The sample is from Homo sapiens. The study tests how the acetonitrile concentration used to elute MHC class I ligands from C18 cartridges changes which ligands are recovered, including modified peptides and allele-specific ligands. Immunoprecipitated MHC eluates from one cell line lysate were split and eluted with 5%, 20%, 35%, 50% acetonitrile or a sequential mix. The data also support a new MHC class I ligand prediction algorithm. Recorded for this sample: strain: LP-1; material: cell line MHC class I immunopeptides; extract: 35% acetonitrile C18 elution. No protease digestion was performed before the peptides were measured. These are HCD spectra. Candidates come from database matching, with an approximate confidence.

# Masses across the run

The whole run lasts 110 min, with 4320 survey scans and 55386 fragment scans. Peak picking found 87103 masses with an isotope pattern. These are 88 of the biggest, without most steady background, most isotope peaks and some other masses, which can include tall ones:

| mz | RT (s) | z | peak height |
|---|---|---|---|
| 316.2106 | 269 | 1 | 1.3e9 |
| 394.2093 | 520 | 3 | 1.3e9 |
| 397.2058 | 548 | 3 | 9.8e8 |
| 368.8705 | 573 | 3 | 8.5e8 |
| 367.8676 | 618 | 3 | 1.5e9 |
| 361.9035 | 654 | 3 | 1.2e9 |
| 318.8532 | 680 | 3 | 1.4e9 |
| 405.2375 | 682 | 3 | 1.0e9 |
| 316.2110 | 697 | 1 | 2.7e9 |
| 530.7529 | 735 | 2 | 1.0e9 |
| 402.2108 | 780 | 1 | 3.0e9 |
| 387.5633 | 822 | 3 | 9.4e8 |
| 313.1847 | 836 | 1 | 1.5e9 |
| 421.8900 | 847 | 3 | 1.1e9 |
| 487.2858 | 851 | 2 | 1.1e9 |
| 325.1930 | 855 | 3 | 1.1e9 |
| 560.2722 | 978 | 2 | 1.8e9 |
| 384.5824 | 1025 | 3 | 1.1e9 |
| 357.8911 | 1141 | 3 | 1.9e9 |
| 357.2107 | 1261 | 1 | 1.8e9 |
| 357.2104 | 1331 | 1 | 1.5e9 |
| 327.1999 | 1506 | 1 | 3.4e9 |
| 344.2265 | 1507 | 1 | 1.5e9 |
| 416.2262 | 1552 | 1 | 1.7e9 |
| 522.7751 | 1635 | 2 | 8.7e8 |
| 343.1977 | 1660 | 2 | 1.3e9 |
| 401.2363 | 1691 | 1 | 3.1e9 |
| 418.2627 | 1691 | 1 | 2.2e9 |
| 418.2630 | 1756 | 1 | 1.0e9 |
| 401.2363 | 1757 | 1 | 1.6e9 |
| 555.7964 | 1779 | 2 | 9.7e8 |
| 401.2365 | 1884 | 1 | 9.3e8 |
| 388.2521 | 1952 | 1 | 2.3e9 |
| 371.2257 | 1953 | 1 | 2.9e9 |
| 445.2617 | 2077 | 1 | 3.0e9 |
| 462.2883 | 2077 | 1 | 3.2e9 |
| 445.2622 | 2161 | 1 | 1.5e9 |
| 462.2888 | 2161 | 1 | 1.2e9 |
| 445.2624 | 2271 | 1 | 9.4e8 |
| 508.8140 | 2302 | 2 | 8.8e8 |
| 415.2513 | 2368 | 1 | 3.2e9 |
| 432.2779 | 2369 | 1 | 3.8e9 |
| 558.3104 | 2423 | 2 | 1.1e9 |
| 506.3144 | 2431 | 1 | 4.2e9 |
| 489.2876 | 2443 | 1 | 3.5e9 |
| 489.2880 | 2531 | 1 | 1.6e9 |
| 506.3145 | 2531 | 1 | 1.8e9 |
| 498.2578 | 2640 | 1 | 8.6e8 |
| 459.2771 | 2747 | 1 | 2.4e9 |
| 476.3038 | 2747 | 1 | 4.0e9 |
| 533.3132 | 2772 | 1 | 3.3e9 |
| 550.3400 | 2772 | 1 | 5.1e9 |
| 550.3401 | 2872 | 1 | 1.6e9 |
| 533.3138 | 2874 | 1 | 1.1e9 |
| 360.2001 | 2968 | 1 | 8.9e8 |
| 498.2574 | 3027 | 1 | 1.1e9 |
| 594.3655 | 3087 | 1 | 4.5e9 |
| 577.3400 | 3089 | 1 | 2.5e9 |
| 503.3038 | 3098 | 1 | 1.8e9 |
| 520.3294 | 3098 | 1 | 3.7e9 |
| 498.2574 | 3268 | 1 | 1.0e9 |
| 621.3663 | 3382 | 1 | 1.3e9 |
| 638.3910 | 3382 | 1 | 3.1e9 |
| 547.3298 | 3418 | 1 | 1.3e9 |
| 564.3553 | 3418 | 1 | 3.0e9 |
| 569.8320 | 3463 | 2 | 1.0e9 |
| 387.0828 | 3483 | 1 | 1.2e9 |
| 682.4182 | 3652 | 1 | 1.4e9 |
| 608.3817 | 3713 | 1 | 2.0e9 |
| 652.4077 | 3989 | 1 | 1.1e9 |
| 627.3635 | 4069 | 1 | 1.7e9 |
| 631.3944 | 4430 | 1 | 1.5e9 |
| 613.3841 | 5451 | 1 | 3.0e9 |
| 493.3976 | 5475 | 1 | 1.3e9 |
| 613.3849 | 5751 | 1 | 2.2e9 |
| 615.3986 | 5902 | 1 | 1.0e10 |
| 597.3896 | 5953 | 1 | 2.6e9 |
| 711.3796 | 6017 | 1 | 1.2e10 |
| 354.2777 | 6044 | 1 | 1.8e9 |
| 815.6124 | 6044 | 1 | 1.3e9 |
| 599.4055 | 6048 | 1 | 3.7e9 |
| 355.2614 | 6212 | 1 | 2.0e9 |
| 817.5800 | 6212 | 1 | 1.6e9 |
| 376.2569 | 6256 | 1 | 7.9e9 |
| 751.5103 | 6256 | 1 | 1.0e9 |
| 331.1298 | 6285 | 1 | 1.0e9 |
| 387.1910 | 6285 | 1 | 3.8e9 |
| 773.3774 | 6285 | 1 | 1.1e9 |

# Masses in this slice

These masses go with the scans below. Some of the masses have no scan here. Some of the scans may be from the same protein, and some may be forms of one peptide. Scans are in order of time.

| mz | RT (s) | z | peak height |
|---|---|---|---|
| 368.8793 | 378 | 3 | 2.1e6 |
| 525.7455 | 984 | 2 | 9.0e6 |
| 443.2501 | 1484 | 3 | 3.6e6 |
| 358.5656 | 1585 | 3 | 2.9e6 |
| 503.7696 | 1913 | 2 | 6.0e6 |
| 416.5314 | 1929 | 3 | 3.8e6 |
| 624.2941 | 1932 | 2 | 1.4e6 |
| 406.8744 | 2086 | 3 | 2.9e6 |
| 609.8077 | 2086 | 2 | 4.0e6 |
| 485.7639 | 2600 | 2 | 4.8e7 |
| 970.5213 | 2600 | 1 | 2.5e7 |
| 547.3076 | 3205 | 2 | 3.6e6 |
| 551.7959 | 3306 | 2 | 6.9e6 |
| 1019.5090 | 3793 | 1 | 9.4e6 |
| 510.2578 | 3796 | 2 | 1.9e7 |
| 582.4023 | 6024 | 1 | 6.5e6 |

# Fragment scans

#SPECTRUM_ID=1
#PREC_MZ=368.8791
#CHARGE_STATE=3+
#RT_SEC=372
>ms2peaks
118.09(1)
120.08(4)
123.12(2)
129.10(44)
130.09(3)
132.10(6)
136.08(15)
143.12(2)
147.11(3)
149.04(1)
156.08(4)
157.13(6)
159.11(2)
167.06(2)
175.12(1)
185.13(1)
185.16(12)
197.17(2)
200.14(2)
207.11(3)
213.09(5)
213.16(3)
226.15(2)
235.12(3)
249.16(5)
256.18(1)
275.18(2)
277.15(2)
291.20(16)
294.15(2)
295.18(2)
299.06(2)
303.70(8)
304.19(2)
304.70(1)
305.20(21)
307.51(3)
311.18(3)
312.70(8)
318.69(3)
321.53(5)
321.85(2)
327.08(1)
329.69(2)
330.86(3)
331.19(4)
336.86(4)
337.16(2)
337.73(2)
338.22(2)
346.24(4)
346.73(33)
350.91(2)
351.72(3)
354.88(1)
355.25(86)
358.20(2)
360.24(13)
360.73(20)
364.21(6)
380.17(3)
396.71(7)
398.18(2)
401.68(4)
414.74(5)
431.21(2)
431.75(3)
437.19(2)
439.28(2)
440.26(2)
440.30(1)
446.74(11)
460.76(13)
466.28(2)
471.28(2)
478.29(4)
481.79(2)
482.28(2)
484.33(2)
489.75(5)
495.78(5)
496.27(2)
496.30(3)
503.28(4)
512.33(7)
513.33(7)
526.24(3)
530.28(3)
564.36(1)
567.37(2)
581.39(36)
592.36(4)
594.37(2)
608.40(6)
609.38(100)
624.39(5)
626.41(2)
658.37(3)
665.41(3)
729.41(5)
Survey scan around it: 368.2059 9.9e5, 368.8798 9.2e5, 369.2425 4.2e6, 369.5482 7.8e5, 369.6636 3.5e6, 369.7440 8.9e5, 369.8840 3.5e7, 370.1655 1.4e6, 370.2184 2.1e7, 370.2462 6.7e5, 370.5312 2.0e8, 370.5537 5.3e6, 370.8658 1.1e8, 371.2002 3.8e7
Best match: VLYAKVHM[+15.9949]K
Confidence: 90%
Other contenders: none
From: Activating signal cointegrator 1 complex subunit 1 (ASCC1, Q8N9N2)
Peak assignments:
  129.10 y1-H2O
  130.09 y1-NH3
  136.08 imm Y
  147.11 y1
  185.16 a2
  213.16 b2
  294.15 y2
  329.69 y5^2+
  414.74 y7-CH4SO^2+
  431.21 y3
  446.74 y7^2+
  466.28 y4-CH4SO
  471.28 y8-CH4SO^2+
  503.28 y8^2+
  530.28 y4
  594.37 y5-CH4SO
  658.37 y5
  665.41 y6-CH4SO
  729.41 y6

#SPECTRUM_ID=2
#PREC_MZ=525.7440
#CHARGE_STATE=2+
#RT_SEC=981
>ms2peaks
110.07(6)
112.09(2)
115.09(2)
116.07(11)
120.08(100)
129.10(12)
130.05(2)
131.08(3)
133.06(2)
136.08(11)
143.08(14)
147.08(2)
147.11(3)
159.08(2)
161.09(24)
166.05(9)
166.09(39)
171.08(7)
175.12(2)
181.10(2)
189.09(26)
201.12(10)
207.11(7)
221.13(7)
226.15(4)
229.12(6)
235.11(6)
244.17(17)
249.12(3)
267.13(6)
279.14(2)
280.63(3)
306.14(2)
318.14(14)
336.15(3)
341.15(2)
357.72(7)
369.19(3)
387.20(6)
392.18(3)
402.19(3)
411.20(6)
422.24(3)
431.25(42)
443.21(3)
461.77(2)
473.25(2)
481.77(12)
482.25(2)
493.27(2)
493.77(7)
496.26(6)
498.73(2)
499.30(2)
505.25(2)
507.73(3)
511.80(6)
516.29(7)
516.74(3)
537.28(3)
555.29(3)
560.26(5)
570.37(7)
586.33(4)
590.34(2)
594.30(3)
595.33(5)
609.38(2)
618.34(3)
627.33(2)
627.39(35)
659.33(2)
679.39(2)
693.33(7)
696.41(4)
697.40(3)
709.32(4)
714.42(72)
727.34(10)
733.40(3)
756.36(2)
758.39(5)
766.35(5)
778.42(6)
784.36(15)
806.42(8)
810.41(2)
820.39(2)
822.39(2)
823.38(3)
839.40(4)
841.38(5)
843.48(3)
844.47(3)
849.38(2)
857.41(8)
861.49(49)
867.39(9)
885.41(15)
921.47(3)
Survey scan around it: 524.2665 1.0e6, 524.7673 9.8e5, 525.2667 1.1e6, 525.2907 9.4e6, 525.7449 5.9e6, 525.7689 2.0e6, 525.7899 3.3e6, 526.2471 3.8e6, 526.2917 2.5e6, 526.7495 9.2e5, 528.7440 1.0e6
Best match: ETRPAGDGTF
Confidence: 95%
Other contenders: none
From: HLA class I histocompatibility antigen, A alpha chain (HLA-A, P04439) (or a close relative)
Peak assignments:
  112.09 imm R-NH3
  120.08 imm F
  166.09 y1
  249.12 y2-H2O
  267.13 y2
  306.14 y3-H2O
  341.15 internal PAGD
  369.19 b3-H2O
  387.20 b3
  443.21 b9^2+
  516.74 parent-H2O^2+
  537.28 b5-H2O
  555.29 b5
  594.30 b6-H2O
  709.32 b7-H2O
  727.34 b7
  756.36 a8
  766.35 b8-H2O
  784.36 b8
  820.39 y8
  857.41 a9
  867.39 b9-H2O
  885.41 b9

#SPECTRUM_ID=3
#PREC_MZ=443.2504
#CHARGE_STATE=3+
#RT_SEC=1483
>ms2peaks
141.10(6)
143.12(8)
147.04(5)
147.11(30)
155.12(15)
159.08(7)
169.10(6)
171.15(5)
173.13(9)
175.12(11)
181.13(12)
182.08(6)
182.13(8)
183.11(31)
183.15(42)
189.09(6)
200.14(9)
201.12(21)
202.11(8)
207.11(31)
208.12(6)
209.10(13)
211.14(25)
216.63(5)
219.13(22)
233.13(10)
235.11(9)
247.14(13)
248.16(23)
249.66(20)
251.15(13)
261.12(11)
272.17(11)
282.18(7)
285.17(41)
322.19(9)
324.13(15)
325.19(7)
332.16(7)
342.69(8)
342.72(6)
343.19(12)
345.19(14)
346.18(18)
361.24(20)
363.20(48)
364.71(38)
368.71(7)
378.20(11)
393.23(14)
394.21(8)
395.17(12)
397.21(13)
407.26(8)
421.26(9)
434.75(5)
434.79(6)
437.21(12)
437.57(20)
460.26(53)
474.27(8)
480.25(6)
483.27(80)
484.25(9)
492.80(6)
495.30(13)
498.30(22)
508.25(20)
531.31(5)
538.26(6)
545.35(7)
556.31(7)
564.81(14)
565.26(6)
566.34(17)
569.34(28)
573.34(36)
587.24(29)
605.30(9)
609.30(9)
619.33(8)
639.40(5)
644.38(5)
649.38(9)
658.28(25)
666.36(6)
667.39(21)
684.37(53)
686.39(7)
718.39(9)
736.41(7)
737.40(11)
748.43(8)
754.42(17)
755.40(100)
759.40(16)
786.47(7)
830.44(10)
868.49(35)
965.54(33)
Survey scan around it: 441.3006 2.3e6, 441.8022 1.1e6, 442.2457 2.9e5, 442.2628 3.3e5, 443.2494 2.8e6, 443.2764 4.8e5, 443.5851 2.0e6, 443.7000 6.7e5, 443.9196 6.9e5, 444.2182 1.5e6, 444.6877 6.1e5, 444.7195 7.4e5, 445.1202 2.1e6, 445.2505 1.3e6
Best match: KAYPLADAHLTK
Confidence: 99%
Other contenders: none
From: NHP2-like protein 1 (SNU13, P55769)
Peak assignments:
  147.11 y1
  182.13 b2-H2O
  183.11 b2-NH3
  183.15 internal PL-CO
  200.14 b2
  207.11 internal AY-CO
  209.10 internal AH
  211.14 internal PL
  233.13 internal YP-CO
  235.11 internal AY
  248.16 y2
  249.66 y4^2+
  251.15 internal HL
  261.12 internal YP
  282.18 internal PLA
  285.17 y5^2+
  322.19 internal AHL
  324.13 internal DAH
  332.16 internal AYP
  342.69 y6^2+
  345.19 b3-H2O
  346.18 b3-NH3
  361.24 y3
  363.20 b3
  378.20 y7^2+
  395.17 internal ADAH
  397.21 internal PLAD
  434.75 y8^2+
  437.21 internal DAHL
  437.57 parent-NH3^3+
  460.26 b4
  474.27 y9-H2O^2+
  483.27 y9^2+
  484.25 b9^2+
  498.30 y4
  545.35 a5
  556.31 b5-NH3
  564.81 y10^2+
  569.34 y5
  573.34 b5
  605.30 internal PLADAH
  644.38 b6
  666.36 y6-H2O
  684.37 y6
  737.40 y7-H2O
  755.40 y7
  759.40 b7
  830.44 b8
  868.49 y8
  965.54 y9

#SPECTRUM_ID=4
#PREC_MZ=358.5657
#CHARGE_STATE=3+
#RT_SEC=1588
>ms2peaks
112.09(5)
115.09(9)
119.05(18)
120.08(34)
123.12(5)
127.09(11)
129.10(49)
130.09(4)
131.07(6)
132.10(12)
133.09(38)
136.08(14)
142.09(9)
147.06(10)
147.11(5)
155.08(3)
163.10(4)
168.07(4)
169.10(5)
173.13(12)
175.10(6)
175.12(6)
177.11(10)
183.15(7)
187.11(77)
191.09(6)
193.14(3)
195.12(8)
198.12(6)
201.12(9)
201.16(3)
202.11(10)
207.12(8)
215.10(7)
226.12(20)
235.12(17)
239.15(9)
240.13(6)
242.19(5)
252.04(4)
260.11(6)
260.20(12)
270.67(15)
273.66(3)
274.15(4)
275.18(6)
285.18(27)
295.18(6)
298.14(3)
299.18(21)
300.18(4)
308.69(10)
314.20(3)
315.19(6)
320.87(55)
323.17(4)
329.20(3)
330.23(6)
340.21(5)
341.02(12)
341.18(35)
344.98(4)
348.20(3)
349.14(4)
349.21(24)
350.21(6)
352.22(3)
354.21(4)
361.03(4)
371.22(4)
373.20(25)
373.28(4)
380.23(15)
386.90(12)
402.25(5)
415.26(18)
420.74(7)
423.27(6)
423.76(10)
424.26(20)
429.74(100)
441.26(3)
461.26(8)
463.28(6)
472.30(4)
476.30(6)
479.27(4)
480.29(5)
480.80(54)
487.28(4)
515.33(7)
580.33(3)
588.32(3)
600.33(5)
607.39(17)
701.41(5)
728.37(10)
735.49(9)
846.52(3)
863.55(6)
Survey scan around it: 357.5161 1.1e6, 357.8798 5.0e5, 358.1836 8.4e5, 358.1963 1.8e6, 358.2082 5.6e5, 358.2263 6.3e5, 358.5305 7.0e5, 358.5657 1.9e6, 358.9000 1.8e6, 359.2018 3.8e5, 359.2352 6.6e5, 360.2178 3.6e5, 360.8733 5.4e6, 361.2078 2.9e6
Best match: LPQKPHLKL
Confidence: 90%
Other contenders: none
From: Activating transcription factor 7-interacting protein 1 (ATF7IP, Q6VMQ6)
Peak assignments:
  132.10 y1
  183.15 a2
  242.19 y2-H2O
  260.20 y2
  320.87 y8^3+
  373.28 y3
  423.76 y7-NH3^2+
  463.28 b8-NH3^2+
  480.80 y8^2+
  607.39 y5
  701.41 b6
  735.49 y6
  846.52 y7-NH3
  863.55 y7

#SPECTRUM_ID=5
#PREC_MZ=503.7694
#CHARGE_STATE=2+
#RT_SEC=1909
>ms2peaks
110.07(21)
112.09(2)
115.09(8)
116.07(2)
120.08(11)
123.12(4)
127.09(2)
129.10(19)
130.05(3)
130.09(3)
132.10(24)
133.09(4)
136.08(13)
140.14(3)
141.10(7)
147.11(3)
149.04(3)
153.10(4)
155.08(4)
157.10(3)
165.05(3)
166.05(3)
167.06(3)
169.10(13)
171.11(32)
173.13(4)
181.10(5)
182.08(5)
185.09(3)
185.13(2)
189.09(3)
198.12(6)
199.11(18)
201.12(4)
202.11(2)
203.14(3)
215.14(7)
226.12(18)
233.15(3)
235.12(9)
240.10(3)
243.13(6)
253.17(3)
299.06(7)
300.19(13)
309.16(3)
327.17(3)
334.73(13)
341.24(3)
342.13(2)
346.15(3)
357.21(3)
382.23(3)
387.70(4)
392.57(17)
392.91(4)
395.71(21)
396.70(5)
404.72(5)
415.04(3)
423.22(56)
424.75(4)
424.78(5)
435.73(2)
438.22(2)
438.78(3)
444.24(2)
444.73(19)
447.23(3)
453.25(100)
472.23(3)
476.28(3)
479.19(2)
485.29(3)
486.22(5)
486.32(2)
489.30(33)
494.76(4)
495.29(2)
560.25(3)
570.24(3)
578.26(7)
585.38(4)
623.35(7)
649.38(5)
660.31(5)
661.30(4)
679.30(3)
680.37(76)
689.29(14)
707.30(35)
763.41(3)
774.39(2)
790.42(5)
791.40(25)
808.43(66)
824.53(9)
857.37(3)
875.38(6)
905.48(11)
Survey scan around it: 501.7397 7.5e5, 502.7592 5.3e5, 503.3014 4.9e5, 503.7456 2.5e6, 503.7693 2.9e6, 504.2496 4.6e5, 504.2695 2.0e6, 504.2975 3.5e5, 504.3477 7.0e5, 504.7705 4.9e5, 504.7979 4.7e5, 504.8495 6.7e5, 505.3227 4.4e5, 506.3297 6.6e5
Best match: TPQGFRSTL
Confidence: 99%
Other contenders: none
From: Activating signal cointegrator 1 complex subunit 1 (ASCC1, Q8N9N2)
Peak assignments:
  112.09 imm R-NH3
  120.08 imm F
  132.10 y1
  171.11 a2
  181.10 b2-H2O
  189.09 internal ST
  198.12 internal PQ-CO
  199.11 b2
  215.14 y2-H2O
  226.12 internal PQ
  233.15 y2
  309.16 b3-H2O
  327.17 b3
  387.70 b7^2+
  395.71 y7-H2O^2+
  404.72 y7^2+
  438.22 b8^2+
  444.24 y8-H2O^2+
  444.73 y8-NH3^2+
  453.25 y8^2+
  476.28 y4
  623.35 y5
  680.37 y6
  774.39 b7
  790.42 y7-H2O
  791.40 y7-NH3
  808.43 y7
  905.48 y8

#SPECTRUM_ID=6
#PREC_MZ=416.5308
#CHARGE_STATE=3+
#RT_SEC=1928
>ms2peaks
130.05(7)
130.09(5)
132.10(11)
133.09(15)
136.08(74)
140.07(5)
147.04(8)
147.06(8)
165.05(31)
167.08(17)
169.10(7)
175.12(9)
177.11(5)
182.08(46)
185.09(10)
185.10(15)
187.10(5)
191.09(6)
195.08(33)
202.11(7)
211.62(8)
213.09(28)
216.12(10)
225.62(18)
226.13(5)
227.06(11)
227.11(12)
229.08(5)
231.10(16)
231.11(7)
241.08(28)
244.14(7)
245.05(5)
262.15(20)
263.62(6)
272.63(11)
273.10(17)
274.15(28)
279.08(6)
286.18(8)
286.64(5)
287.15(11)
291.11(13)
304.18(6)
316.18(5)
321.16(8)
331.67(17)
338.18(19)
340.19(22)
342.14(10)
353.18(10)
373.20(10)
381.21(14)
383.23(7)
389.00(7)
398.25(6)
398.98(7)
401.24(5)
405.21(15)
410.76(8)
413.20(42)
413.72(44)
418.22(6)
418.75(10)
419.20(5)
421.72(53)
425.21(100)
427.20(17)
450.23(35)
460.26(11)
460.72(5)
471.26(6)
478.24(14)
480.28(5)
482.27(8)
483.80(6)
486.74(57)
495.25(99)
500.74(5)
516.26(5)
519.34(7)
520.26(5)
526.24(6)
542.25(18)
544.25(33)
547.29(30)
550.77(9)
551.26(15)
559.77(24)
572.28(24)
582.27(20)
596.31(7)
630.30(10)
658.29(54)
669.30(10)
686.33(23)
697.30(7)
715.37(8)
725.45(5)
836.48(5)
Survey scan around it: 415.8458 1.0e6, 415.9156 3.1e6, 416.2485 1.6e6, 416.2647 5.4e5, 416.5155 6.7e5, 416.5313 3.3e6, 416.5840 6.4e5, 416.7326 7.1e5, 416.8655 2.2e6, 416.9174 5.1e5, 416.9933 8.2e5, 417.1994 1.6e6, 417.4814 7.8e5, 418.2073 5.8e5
Best match: EEFRNFSRY
Confidence: 99%
Other contenders: none
From: Lysine-specific demethylase 4A (KDM4A, O75164)
Peak assignments:
  136.08 imm Y
  182.08 y1
  231.10 a2
  241.08 b2-H2O
  244.14 internal SR
  272.63 b4-H2O^2+
  286.64 y4^2+
  304.18 internal FR
  321.16 y2-NH3
  338.18 y2
  413.20 y6-NH3^2+
  421.72 y6^2+
  425.21 y3
  486.74 y7-NH3^2+
  495.25 y7^2+
  544.25 b4-H2O
  550.77 y8-H2O^2+
  551.26 y8-NH3^2+
  559.77 y8^2+
  572.28 y4
  658.29 b5-H2O
  669.30 y5-NH3
  686.33 y5

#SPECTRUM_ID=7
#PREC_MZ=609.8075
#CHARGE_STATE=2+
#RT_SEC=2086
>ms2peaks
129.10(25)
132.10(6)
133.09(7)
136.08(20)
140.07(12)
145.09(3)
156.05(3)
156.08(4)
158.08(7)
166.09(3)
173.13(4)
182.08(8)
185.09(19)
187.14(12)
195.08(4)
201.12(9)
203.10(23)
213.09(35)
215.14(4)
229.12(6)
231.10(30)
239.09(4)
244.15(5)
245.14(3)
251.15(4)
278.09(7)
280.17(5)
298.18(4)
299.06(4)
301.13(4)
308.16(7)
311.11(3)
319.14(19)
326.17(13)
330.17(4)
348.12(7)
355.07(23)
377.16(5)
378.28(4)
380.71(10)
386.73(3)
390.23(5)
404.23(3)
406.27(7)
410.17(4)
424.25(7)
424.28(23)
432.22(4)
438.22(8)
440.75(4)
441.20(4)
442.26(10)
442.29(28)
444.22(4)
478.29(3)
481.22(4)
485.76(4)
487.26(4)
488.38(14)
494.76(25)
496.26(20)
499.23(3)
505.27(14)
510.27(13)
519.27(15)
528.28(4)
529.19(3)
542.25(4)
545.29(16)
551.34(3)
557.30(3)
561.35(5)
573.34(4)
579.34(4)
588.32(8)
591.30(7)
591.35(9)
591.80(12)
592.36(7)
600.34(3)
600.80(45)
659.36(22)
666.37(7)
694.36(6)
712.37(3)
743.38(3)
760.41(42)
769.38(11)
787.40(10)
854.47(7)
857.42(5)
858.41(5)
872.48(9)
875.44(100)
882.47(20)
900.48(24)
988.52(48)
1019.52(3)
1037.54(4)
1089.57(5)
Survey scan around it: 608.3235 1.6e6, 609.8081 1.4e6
Best match: ETIDTARLHY
Confidence: 99%
Other contenders: none
From: HEAT repeat-containing protein 5B (HEATR5B, Q9P2D3)
Peak assignments:
  136.08 imm Y
  182.08 y1
  187.14 internal TI-CO
  201.12 internal ID-CO
  203.10 a2
  213.09 b2-H2O
  215.14 internal TI
  229.12 internal ID
  231.10 b2
  251.15 internal LH
  301.13 y2-H2O
  319.14 y2
  326.17 b3-H2O
  330.17 internal TID
  380.71 y6^2+
  432.22 y3
  438.22 y7^2+
  441.20 b4-H2O
  444.22 internal DTAR
  478.29 internal ARLH
  485.76 y8-H2O^2+
  494.76 y8^2+
  510.27 b9-H2O^2+
  519.27 b9^2+
  542.25 b5-H2O
  545.29 y9^2+
  588.32 y4
  600.80 parent-H2O^2+
  659.36 y5
  743.38 y6-NH3
  760.41 y6
  769.38 b7-H2O
  787.40 b7
  857.42 y7-H2O
  858.41 y7-NH3
  872.48 a8
  875.44 y7
  882.47 b8-H2O
  900.48 b8
  988.52 y8
  1019.52 b9-H2O
  1037.54 b9
  1089.57 y9

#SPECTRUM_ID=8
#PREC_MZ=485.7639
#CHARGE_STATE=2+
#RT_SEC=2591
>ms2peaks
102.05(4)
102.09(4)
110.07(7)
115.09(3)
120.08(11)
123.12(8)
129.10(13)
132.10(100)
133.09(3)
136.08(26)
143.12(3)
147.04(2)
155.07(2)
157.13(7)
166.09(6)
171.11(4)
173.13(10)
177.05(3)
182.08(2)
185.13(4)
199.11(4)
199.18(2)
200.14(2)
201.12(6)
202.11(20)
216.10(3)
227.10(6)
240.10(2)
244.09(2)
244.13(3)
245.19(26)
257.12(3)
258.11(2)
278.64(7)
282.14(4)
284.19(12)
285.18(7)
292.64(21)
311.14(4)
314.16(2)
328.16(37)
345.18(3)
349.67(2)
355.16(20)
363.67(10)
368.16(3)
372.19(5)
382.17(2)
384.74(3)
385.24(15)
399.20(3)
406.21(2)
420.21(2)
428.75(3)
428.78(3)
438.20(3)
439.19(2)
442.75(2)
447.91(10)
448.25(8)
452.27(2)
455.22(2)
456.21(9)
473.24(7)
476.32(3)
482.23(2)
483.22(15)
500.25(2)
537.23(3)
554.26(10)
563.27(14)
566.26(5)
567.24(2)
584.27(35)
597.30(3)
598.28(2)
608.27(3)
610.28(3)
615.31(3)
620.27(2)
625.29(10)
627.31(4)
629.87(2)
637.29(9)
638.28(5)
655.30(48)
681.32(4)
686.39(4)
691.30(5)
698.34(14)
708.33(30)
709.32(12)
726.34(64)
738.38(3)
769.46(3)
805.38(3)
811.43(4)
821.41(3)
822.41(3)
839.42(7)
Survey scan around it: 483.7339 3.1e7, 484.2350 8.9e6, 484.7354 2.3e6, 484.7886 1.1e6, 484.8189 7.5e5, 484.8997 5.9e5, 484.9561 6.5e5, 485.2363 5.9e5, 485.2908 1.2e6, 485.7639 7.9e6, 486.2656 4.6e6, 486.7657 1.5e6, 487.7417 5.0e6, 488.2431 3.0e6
Best match: TPEQQAAIL
Confidence: 99%
Other contenders: none
From: Interferon regulatory factor 9 (IRF9, Q00978)
Peak assignments:
  102.05 imm E
  132.10 y1
  157.13 internal AI-CO
  171.11 a2
  185.13 internal AI
  199.11 b2
  227.10 internal PE
  240.10 internal EQ-H2O
  245.19 y2
  257.12 internal QQ
  258.11 internal EQ
  355.16 internal PEQ
  399.20 internal QQAA
  438.20 b4-H2O
  456.21 b4
  483.22 internal PEQQ
  554.26 internal PEQQA
  566.26 b5-H2O
  567.24 b5-NH3
  584.27 b5
  625.29 internal PEQQAA
  627.31 a6
  637.29 b6-H2O
  638.28 b6-NH3
  655.30 b6
  698.34 a7
  708.33 b7-H2O
  726.34 b7
  811.43 a8
  821.41 b8-H2O
  839.42 b8

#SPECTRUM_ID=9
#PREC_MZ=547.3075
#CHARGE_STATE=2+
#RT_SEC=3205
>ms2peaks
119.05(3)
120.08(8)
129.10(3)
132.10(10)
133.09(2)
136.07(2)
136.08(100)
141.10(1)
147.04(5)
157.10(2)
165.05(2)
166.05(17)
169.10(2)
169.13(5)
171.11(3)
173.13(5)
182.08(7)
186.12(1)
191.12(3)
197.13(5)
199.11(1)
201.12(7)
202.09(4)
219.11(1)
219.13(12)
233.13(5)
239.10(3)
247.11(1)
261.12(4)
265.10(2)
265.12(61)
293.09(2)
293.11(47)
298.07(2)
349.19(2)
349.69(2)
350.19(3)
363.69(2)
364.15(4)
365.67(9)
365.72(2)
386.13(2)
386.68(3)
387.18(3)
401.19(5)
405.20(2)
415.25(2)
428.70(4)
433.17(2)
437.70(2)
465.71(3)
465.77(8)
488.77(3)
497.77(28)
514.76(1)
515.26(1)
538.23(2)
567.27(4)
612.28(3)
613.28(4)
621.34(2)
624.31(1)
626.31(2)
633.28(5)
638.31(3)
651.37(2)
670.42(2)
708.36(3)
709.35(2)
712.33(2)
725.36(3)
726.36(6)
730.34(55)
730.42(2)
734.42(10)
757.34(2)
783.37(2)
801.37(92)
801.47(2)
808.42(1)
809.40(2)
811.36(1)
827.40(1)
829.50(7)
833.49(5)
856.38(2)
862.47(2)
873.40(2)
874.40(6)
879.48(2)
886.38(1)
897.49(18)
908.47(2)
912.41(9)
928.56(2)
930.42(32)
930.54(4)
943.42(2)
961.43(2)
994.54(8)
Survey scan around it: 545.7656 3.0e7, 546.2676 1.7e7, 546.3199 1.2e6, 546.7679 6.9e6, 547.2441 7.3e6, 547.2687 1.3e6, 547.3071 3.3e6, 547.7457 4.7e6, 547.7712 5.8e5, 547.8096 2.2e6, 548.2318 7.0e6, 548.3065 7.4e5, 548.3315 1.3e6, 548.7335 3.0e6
Best match: VPYLRVTVM[+15.9949]
Confidence: 98%
Other contenders: none
From: Lymphocyte transmembrane adapter 1 (LAX1, Q8IWV1)
Peak assignments:
  136.08 imm Y
  166.05 y1
  169.13 a2
  197.13 b2
  201.12 y2-CH4SO
  265.12 y2
  415.25 b7^2+
  465.77 y8-CH4SO^2+
  488.77 y8-H2O^2+
  497.77 y8^2+
  621.34 y5
  670.42 y6-CH4SO
  734.42 y6
  829.50 b7
  833.49 y7-CH4SO
  879.48 y7-H2O
  897.49 y7
  928.56 b8
  930.54 y8-CH4SO
  994.54 y8

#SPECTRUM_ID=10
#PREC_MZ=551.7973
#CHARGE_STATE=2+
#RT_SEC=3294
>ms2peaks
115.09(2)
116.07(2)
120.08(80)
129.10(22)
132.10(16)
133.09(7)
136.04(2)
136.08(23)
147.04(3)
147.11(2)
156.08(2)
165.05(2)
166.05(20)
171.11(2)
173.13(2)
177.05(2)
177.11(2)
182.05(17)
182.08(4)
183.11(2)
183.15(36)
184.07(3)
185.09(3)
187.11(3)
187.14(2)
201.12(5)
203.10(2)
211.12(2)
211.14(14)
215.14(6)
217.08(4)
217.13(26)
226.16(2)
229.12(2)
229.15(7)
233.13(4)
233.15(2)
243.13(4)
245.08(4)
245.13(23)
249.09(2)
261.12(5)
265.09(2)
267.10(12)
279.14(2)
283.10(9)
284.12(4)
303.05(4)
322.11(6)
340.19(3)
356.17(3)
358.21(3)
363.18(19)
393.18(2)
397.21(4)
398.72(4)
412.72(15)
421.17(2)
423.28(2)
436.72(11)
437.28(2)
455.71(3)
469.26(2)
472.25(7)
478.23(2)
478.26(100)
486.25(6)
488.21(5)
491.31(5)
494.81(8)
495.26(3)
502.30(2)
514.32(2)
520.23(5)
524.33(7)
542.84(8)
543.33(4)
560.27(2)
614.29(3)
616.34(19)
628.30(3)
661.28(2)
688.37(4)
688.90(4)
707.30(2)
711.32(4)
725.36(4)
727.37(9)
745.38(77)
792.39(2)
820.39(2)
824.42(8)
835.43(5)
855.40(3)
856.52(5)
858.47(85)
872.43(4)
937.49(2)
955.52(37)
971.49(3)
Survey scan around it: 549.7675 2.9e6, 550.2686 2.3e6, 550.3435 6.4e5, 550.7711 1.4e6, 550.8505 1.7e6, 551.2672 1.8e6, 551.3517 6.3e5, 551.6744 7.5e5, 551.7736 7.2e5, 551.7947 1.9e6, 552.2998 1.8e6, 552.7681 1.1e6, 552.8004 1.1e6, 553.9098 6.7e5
Best match: FPIENRDVL
Confidence: 99%
Other contenders: none
From: Nuclear protein localization protein 4 homolog (NPLOC4, Q8TAT6)
Peak assignments:
  120.08 imm F
  132.10 y1
  183.15 internal PI-CO
  211.14 internal PI
  215.14 internal IE-CO
  217.13 a2
  243.13 internal IE
  245.13 b2
  340.19 internal PIE
  358.21 b3
  436.72 b7^2+
  469.26 y8-H2O^2+
  478.26 y8^2+
  486.25 b8^2+
  502.30 y4
  616.34 y5
  725.36 internal PIENRD
  727.37 y6-H2O
  745.38 y6
  855.40 b7-NH3
  858.47 y7
  872.43 b7
  955.52 y8
  971.49 b8

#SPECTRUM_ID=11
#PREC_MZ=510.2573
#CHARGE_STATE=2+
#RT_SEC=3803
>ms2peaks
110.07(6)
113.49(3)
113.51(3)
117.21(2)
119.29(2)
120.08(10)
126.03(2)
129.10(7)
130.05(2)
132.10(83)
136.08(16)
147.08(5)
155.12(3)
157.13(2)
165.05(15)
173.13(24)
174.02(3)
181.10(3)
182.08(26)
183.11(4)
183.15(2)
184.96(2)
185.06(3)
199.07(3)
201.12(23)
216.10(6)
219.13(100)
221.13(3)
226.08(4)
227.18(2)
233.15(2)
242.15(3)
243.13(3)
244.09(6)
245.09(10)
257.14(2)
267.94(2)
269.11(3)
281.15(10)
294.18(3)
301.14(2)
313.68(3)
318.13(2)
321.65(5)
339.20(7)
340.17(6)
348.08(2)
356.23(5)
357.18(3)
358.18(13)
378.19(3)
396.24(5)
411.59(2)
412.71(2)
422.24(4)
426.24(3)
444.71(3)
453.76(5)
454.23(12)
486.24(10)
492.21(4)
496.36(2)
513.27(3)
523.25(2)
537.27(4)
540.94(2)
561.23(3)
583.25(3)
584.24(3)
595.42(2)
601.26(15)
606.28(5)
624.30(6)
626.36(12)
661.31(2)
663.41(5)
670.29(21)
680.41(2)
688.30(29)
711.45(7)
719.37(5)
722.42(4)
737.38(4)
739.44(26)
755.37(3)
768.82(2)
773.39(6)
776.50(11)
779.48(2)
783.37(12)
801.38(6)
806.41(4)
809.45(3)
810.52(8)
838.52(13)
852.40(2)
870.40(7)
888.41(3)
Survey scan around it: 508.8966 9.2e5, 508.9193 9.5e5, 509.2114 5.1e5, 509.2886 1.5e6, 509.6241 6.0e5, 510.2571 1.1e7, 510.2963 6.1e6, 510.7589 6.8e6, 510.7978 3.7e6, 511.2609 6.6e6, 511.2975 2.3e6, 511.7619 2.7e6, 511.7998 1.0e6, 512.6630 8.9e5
Best match: M[+15.9949]PLQDSISL
Confidence: 99%
Other contenders: none
From: Nuclear protein localization protein 4 homolog (NPLOC4, Q8TAT6)
Peak assignments:
  132.10 y1
  181.10 b2-CH4SO
  201.12 y2-H2O
  216.10 internal QD-CO
  219.13 y2
  242.15 internal LQ
  244.09 internal QD
  245.09 b2
  294.18 b3-CH4SO
  339.20 internal PLQ
  340.17 b3-H2O
  357.18 internal LQD
  358.18 b3
  422.24 b4-CH4SO
  454.23 internal PLQD
  486.24 b4
  537.27 b5-CH4SO
  583.25 b5-H2O
  584.24 b5-NH3
  601.26 b5
  624.30 b6-CH4SO
  670.29 b6-H2O
  688.30 b6
  737.38 b7-CH4SO
  773.39 a7
  783.37 b7-H2O
  801.38 b7
  870.40 b8-H2O
  888.41 b8

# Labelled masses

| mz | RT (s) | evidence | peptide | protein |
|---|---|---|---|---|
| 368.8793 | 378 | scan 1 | VLYAKVHM[+15.9949]K | ASCC1 |
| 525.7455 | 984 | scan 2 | ETRPAGDGTF | HLA-A (or a close relative) |
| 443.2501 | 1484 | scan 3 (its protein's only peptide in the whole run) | KAYPLADAHLTK | SNU13 (rests on one peptide) |
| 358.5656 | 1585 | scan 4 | LPQKPHLKL | ATF7IP |
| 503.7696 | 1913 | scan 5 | TPQGFRSTL | ASCC1 |
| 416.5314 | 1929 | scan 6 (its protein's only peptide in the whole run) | EEFRNFSRY | KDM4A (rests on one peptide) |
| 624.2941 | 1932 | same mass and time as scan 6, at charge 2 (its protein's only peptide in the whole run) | EEFRNFSRY | KDM4A (rests on one peptide) |
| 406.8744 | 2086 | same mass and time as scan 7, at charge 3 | ETIDTARLHY | HEATR5B |
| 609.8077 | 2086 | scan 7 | ETIDTARLHY | HEATR5B |
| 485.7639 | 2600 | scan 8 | TPEQQAAIL | IRF9 |
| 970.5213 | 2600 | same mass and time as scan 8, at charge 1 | TPEQQAAIL | IRF9 |
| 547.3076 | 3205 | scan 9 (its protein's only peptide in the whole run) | VPYLRVTVM[+15.9949] | LAX1 (rests on one peptide) |
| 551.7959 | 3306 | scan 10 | FPIENRDVL | NPLOC4 |
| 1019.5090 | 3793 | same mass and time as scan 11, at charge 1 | M[+15.9949]PLQDSISL | NPLOC4 |
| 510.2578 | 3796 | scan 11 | M[+15.9949]PLQDSISL | NPLOC4 |
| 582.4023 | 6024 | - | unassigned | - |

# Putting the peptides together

- Scans 1 and 5: 2 peptides of Activating signal cointegrator 1 complex subunit 1 (ASCC1, Q8N9N2). These scans cover residues 55-63 and 264-272 of its 400 residues.
- Scans 10 and 11: 2 peptides of Nuclear protein localization protein 4 homolog (NPLOC4, Q8TAT6). These scans cover residues 471-479 and 519-527 of its 608 residues.